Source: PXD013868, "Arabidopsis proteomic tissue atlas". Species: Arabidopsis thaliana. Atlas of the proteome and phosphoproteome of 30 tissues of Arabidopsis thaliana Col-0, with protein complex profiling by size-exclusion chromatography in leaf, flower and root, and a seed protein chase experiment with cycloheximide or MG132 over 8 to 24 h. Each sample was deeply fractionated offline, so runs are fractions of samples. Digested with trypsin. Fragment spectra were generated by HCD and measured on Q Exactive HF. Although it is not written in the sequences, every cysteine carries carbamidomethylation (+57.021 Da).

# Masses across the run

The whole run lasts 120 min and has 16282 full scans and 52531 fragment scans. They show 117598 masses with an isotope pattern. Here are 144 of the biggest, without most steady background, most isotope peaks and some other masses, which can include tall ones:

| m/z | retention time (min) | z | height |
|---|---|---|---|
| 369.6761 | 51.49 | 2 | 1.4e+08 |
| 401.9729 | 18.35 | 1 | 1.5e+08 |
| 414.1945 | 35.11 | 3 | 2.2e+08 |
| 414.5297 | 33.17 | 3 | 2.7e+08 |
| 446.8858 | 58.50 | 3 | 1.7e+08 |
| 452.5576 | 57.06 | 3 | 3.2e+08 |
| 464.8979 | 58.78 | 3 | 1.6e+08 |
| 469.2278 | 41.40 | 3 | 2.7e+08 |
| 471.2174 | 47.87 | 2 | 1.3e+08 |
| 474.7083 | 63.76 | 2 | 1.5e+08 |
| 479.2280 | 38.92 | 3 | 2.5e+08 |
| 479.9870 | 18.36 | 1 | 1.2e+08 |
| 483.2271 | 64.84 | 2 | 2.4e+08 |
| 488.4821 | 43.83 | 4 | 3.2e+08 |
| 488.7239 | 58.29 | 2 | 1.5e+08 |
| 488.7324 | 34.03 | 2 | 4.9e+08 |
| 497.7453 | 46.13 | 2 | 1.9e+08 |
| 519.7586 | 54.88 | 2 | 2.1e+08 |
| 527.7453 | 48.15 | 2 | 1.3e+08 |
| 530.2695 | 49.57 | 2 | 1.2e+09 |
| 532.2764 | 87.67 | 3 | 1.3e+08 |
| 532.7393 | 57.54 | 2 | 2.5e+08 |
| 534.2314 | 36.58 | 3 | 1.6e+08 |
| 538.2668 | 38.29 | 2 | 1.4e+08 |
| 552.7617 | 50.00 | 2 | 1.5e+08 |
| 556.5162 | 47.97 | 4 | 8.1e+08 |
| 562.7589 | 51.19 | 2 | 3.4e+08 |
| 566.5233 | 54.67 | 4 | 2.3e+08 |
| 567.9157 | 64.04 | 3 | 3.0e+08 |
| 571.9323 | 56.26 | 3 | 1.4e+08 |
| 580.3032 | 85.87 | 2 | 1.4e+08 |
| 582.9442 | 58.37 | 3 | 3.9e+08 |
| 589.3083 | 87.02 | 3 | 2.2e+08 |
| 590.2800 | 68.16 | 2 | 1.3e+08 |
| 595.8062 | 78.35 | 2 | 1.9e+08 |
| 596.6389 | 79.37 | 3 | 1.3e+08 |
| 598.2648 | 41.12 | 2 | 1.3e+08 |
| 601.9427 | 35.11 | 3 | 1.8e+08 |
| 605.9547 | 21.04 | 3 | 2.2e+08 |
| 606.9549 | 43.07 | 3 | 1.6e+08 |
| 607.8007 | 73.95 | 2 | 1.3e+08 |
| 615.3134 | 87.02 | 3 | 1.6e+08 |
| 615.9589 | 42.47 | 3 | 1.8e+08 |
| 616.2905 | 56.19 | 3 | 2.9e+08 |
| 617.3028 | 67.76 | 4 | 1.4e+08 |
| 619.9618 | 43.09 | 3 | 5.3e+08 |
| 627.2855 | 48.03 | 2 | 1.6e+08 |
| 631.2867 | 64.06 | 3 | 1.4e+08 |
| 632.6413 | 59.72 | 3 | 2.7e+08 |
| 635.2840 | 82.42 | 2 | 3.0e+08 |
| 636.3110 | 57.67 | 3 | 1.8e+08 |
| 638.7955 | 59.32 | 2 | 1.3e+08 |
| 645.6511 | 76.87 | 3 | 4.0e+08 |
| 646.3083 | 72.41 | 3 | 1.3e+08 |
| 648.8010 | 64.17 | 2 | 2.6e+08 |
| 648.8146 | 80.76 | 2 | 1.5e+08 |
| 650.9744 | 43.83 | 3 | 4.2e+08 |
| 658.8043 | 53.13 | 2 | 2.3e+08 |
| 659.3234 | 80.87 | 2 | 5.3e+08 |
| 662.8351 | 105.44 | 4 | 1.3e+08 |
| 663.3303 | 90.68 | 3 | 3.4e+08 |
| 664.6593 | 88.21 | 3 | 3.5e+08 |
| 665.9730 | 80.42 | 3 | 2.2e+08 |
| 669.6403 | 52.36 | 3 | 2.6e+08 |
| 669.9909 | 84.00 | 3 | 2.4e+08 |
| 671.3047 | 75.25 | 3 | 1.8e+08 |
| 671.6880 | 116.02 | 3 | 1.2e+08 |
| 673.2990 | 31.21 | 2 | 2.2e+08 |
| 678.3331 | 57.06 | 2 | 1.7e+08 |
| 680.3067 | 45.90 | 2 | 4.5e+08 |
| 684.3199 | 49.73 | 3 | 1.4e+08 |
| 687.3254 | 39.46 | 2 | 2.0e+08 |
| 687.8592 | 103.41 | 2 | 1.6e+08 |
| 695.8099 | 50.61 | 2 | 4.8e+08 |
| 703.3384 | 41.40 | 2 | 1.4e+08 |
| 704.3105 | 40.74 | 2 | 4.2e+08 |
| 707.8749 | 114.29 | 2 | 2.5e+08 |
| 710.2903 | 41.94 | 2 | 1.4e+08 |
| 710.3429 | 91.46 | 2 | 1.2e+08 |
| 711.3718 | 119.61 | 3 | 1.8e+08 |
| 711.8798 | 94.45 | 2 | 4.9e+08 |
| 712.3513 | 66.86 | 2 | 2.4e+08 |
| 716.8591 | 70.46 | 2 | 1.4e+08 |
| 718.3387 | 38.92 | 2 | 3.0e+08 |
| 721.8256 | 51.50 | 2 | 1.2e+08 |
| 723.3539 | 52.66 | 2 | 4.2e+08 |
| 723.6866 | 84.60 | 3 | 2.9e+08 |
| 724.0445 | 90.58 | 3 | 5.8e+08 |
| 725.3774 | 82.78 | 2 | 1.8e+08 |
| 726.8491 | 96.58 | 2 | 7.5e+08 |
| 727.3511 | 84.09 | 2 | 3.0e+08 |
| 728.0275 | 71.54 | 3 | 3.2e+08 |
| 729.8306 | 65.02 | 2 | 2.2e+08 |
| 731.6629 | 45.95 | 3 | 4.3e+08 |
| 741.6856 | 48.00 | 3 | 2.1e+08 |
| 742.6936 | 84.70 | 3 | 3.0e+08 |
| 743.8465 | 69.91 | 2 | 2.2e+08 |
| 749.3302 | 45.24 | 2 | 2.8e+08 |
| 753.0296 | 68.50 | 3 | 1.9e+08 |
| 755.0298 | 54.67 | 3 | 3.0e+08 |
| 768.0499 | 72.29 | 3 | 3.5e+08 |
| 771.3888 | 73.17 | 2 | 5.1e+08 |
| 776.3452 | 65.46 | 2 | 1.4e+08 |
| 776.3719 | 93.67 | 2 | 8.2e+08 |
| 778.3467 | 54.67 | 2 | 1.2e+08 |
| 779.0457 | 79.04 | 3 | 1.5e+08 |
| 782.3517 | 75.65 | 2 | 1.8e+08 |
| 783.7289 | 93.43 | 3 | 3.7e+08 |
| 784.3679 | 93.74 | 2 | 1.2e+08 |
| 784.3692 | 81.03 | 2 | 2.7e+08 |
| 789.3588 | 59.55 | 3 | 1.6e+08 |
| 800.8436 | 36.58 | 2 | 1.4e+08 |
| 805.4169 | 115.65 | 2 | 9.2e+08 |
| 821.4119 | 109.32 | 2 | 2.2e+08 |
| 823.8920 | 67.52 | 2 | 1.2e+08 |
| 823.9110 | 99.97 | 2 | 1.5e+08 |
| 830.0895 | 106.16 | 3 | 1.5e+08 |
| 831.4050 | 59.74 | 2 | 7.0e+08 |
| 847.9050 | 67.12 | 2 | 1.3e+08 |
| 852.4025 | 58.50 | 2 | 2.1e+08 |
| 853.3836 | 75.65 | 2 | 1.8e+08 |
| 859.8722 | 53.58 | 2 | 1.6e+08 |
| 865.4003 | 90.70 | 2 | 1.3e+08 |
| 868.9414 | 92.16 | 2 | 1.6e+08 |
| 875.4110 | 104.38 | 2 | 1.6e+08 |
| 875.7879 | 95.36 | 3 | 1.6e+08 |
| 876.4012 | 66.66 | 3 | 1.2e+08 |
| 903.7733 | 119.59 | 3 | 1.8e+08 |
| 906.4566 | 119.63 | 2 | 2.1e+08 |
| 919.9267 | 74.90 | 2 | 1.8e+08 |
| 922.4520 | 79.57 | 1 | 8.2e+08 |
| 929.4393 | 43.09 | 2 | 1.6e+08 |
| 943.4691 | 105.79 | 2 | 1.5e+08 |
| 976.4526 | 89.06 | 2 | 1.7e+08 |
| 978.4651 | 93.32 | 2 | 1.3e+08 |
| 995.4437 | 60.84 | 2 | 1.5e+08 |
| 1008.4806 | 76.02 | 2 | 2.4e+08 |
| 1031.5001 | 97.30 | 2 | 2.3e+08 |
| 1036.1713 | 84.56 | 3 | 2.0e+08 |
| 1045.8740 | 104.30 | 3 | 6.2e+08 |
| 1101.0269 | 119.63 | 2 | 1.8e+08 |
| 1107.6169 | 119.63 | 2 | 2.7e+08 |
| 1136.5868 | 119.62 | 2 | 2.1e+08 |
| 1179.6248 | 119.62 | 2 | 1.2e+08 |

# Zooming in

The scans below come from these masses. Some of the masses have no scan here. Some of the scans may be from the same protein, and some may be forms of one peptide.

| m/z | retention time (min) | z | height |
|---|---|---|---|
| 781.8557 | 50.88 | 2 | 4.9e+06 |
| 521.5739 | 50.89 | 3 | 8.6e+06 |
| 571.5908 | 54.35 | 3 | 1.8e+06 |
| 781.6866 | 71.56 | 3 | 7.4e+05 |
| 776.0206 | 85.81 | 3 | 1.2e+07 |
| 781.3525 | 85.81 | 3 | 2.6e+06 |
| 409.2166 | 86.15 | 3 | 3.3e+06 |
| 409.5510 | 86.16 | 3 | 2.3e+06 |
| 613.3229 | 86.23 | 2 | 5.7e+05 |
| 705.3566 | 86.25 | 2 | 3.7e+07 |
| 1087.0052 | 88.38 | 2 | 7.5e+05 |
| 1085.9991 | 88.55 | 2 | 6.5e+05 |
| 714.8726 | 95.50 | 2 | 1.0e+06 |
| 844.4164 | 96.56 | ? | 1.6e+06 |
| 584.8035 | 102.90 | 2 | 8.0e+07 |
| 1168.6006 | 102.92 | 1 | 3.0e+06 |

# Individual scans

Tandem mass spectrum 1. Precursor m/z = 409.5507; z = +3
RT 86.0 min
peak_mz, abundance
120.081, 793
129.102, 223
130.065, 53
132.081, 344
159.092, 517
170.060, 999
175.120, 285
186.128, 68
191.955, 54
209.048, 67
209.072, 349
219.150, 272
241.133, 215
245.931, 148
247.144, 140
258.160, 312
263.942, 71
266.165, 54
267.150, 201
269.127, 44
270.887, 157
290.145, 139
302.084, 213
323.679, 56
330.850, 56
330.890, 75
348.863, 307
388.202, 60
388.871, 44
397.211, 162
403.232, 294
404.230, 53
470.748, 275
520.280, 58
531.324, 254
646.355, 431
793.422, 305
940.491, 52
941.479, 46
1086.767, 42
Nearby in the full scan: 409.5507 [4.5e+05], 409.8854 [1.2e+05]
Assigned peaks: 175.120: y1, 290.145: y2, 403.232: y3, 531.324: y4, 266.165: y4++, 646.355: y5, 323.679: y5++, 793.422: y6, 397.211: y6++, 940.491: y7, 470.748: y7++, 520.280: y8++, 388.202: y6-H2O++, 258.160: a2, 219.150: int(VF-CO), 247.144: int(VF), 120.081: imm F, 159.092: imm W
Ranking:
1. WVFFDKLDR as its M+1 isotope [99%]

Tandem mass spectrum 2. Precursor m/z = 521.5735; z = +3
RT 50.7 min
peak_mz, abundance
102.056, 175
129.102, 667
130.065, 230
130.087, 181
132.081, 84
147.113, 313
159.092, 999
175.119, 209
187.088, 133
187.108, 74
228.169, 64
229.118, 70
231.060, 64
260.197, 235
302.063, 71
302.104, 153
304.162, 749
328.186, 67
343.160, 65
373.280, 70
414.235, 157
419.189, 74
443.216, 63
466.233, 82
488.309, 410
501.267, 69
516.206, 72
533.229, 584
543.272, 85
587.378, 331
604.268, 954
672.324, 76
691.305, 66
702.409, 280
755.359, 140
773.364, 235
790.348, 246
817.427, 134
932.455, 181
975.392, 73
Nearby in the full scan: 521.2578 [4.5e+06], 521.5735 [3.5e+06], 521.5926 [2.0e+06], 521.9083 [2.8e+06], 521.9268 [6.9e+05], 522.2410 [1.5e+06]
Assigned peaks: 175.119: y1, 304.162: y2, 419.189: y3, 533.229: y4, 604.268: y5, 790.348: y6, 414.235: b4, 543.272: b5, 672.324: b6, 773.364: b7, 516.206: y4-NH3, 755.359: b7-H2O, 102.056: imm E, 159.092: imm W
Ranking:
1. GDKLEETWANDER [99%]
Likely co-fragmented peptide: VKGESEDDDVDLIK/3 at m/z 521.26, with 147.113: y1, 228.169: b2, 260.197: y2, 373.280: y3, 488.309: y4, 501.267: b5, 587.378: y5, 817.427: y7, 932.455: y8, 975.392: b9

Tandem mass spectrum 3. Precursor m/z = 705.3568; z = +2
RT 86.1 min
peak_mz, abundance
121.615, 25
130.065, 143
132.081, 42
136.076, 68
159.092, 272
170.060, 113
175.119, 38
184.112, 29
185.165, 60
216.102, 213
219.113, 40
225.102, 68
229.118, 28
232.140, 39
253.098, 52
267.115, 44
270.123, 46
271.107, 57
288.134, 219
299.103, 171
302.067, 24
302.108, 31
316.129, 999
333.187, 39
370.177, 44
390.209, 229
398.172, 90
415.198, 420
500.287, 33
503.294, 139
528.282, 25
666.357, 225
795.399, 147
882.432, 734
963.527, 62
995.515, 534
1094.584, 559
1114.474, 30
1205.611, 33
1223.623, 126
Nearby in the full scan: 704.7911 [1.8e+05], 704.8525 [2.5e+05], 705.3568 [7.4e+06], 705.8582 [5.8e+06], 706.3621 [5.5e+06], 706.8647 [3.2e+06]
Assigned peaks: 175.119: y1, 232.140: y2, 333.187: y3, 390.209: y4, 503.294: y5, 666.357: y6, 795.399: y7, 882.432: y8, 995.515: y9, 1094.584: y10, 1223.623: y11, 316.129: b2, 415.198: b3, 528.282: b4, 1205.611: y11-H2O, 288.134: a2, 500.287: a4, 229.118: int(EV), 136.076: imm Y, 159.092: imm W
Ranking:
1. WEVISEYIGTGR [99%]

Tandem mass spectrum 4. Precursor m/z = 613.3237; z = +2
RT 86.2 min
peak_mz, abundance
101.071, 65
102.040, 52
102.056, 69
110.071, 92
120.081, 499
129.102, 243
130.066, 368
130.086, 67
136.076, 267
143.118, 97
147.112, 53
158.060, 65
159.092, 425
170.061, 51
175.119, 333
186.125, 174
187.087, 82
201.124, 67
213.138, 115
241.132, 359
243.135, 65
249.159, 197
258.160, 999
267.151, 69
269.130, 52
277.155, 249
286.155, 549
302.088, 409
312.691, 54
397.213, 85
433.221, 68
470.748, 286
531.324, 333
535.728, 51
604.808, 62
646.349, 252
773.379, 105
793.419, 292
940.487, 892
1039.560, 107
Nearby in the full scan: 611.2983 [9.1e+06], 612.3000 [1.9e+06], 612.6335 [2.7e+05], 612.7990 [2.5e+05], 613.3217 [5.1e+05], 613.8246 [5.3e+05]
Assigned peaks: 175.119: y1, 531.324: y4, 646.349: y5, 793.419: y6, 397.213: y6++, 940.487: y7, 470.748: y7++, 1039.560: y8, 286.155: b2, 433.221: b3, 258.160: a2, 604.808: precursor-NH3++, 120.081: imm F, 159.092: imm W
Ranking:
1. WVFFDKLDR [99%]

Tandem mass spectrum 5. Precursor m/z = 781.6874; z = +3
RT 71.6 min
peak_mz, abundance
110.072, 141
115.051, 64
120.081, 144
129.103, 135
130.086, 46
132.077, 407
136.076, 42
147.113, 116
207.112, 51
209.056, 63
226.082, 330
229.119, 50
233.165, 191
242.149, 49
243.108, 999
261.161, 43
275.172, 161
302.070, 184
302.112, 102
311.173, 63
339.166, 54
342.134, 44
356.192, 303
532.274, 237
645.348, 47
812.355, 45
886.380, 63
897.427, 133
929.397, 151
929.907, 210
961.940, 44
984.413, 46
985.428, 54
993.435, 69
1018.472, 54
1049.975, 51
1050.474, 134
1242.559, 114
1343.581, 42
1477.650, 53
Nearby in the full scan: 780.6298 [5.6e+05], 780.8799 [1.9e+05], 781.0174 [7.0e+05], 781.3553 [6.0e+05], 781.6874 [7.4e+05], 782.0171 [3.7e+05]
Assigned peaks: 147.113: y1, 275.172: y2, 532.274: y5, 645.348: y6, 1242.559: y11, 812.355: y14++, 929.397: y16++, 993.435: y17++, 1049.975: y18++, 243.108: b2, 356.192: b3, 129.103: y1-H2O, 130.086: y1-NH3, 229.119: y4-H2O++, 984.413: y17-H2O++, 226.082: b2-NH3, 339.166: b3-NH3, 242.149: int(QL), 110.072: imm H, 120.081: imm F, 1050.474: y18++ isotope
Ranking:
1. NQLQSFM[Oxidation]SFDTEDHLGAEQK as its M+2 isotope [99%]

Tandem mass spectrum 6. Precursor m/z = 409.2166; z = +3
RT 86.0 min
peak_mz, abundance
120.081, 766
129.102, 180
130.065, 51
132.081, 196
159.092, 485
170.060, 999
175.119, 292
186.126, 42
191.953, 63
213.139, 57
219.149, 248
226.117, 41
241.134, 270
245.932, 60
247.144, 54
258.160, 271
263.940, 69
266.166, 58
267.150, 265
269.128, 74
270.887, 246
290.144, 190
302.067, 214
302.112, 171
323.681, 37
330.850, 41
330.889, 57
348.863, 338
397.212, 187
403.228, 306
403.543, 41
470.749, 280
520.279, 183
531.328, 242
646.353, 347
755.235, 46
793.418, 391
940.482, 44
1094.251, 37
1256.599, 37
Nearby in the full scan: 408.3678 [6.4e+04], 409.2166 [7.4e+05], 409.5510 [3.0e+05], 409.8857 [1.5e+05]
Same neutral mass as scan 4, in a different charge state and at about the same time. The peaks in common include that scan's y1, y4, y5, y6, y6++, y7 and y7++.
Assigned peaks: 175.119: y1, 290.144: y2, 403.228: y3, 531.328: y4, 266.166: y4++, 646.353: y5, 323.681: y5++, 793.418: y6, 397.212: y6++, 940.482: y7, 470.749: y7++, 520.279: y8++, 258.160: a2, 403.543: precursor-NH3+++, 219.149: int(VF-CO), 247.144: int(VF), 120.081: imm F, 159.092: imm W
Ranking:
1. WVFFDKLDR [99%]

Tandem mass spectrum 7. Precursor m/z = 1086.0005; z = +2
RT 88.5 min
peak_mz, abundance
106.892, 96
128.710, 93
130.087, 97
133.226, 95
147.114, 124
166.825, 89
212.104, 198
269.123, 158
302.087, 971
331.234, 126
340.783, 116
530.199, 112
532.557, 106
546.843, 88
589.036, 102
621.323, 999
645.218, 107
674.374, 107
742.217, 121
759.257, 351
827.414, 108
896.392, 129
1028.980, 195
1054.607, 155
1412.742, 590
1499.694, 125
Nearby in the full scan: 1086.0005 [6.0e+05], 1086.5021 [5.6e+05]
Assigned peaks: 147.114: y1, 331.234: y3, 674.374: y6, 1054.607: y10, 1412.742: y13, 1028.980: y19++, 212.104: b2, 269.123: b3, 759.257: b7, 130.087: y1-NH3, 645.218: int(PGMEDD)
Ranking:
1. NPGMEDDPTCGPIIDDIAIK [90%]

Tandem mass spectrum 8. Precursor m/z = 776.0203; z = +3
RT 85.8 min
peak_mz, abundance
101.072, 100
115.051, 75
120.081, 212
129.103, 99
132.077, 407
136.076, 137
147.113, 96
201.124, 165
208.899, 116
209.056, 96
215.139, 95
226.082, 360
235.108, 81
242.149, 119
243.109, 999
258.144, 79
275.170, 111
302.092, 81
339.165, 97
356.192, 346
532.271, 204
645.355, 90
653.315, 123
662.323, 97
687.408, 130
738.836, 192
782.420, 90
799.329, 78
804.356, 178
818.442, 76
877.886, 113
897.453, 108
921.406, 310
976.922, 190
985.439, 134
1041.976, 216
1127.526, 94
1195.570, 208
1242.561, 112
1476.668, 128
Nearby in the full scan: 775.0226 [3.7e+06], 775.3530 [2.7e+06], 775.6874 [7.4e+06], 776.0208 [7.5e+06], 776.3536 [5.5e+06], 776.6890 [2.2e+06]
Assigned peaks: 147.113: y1, 275.170: y2, 532.271: y5, 645.355: y6, 782.420: y7, 897.453: y8, 1127.526: y10, 1242.561: y11, 1476.668: y13, 738.836: y13++, 804.356: y14++, 877.886: y15++, 921.406: y16++, 985.439: y17++, 1041.976: y18++, 243.109: b2, 356.192: b3, 129.103: y1-H2O, 258.144: y2-NH3, 976.922: y17-NH3++, 226.082: b2-NH3, 339.165: b3-NH3, 235.108: int(SF), 242.149: int(QL), 101.072: imm Q, 120.081: imm F
Ranking:
1. NQLQSFMSFDTEDHLGAEQK as its M+1 isotope [99%]

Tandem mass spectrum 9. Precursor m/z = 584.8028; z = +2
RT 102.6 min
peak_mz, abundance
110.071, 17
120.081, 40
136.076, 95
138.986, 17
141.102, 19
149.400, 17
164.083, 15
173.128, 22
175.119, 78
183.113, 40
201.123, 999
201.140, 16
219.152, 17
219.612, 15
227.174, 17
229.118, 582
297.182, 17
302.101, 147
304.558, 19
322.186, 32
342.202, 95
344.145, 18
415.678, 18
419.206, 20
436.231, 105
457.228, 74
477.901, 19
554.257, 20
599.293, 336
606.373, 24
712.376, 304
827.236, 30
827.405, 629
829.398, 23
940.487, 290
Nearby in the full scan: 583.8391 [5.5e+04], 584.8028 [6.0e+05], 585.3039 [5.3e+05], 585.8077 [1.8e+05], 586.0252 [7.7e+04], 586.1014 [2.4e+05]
Assigned peaks: 175.119: y1, 322.186: y2, 436.231: y3, 599.293: y4, 712.376: y5, 827.405: y6, 940.487: y7, 229.118: b2, 342.202: b3, 457.228: b4, 419.206: y3-NH3, 201.123: a2, 227.174: int(LL), 120.081: imm F, 136.076: imm Y
Ranking:
1. DLLDLYNFR [99%]

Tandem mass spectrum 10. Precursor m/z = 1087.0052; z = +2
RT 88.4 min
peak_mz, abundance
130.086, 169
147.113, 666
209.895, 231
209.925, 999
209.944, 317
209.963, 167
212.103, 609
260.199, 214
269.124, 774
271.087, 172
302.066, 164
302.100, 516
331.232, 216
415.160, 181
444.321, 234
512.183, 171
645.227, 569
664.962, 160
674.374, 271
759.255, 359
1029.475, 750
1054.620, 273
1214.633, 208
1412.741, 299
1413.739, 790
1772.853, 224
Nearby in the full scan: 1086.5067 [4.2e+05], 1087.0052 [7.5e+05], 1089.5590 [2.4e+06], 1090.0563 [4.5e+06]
Assigned peaks: 147.113: y1, 260.199: y2, 331.232: y3, 444.321: y4, 674.374: y6, 1054.620: y10, 1214.633: y11, 1412.741: y13, 212.103: b2, 269.124: b3, 759.255: b7, 130.086: y1-NH3, 512.183: b5-NH3, 1413.739: y13 isotope
Ranking:
1. NPGMEDDPTCGPIIDDIAIK as its M+2 isotope [99%]

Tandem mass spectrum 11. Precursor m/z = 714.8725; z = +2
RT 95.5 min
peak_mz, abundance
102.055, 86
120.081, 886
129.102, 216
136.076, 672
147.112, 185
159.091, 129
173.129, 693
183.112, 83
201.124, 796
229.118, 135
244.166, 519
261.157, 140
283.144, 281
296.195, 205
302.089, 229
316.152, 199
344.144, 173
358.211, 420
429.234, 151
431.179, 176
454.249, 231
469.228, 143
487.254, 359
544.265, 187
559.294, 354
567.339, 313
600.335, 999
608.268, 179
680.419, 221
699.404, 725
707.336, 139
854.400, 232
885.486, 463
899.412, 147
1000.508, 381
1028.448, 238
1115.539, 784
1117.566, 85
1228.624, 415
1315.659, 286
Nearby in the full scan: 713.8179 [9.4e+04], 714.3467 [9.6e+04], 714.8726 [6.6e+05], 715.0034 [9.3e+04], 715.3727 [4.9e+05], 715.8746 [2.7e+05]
Assigned peaks: 147.112: y1, 244.166: y2, 358.211: y3, 487.254: y4, 600.335: y5, 699.404: y6, 885.486: y7, 1000.508: y8, 1115.539: y9, 1228.624: y10, 1315.659: y11, 201.124: b2, 429.234: b4, 544.265: b5, 129.102: y1-H2O, 183.112: b2-H2O, 296.195: b3-H2O, 173.129: a2, 229.118: int(LD), 316.152: int(SLD), 344.144: int(LDD), 431.179: int(SLDD), 102.055: imm E, 159.091: imm W
Ranking:
1. LSLDDWVLENPK [99%]

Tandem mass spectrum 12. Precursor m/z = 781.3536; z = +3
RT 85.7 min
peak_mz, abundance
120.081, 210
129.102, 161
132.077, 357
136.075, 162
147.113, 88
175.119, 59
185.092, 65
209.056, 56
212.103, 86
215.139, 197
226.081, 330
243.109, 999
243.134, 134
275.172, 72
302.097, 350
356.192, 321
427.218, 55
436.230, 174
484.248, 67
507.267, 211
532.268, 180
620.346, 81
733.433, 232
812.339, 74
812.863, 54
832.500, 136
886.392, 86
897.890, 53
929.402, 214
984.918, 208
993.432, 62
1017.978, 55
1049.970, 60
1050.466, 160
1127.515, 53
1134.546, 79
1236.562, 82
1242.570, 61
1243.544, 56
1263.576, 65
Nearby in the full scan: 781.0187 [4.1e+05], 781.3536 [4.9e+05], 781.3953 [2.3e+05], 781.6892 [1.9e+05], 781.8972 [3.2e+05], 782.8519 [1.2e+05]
Assigned peaks: 147.113: y1, 275.172: y2, 532.268: y5, 1127.515: y10, 1242.570: y11, 812.339: y14++, 929.402: y16++, 993.432: y17++, 1049.970: y18++, 243.109: b2, 356.192: b3, 484.248: b4, 129.102: y1-H2O, 984.918: y17-NH3++, 1017.978: y18-CH4SO++, 226.081: b2-NH3, 120.081: imm F, 1050.466: y18++ isotope
Ranking:
1. NQLQSFM[Oxidation]SFDTEDHLGAEQK as its M+1 isotope [90%]

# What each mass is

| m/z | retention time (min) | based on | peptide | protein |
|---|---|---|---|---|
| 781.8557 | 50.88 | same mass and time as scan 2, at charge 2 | GDKLEETWANDER | Serine/threonine-protein kinase PRP4 homolog (A0A5S9XH86) |
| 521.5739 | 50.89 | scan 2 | GDKLEETWANDER | Serine/threonine-protein kinase PRP4 homolog (A0A5S9XH86) |
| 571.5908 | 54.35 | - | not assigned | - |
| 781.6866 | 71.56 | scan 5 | NQLQSFM[Oxidation]SFDTEDHLGAEQK as its M+2 isotope | NET4B |
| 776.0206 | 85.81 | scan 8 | NQLQSFMSFDTEDHLGAEQK as its M+1 isotope | NET4B |
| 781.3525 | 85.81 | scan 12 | NQLQSFM[Oxidation]SFDTEDHLGAEQK as its M+1 isotope | NET4B |
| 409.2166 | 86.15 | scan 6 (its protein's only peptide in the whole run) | WVFFDKLDR | ASIL2 (rests on one peptide) |
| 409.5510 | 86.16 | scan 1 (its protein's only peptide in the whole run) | WVFFDKLDR as its M+1 isotope | ASIL2 (rests on one peptide) |
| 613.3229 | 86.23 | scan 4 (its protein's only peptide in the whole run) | WVFFDKLDR | ASIL2 (rests on one peptide) |
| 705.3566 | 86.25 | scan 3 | WEVISEYIGTGR | Uncharacterized protein (A0A178UFW7) |
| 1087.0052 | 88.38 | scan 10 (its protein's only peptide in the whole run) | NPGMEDDPTCGPIIDDIAIK as its M+2 isotope | hypothetical protein (A0A7G2DWJ3) (rests on one peptide) |
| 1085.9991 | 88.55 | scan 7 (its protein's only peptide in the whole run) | NPGMEDDPTCGPIIDDIAIK | hypothetical protein (A0A7G2DWJ3) (rests on one peptide) |
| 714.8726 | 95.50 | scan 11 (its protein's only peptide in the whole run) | LSLDDWVLENPK | ACS10 (rests on one peptide) |
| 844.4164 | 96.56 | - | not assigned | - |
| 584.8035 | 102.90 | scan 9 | DLLDLYNFR | EMB3004 |
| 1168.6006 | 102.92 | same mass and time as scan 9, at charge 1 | DLLDLYNFR | EMB3004 |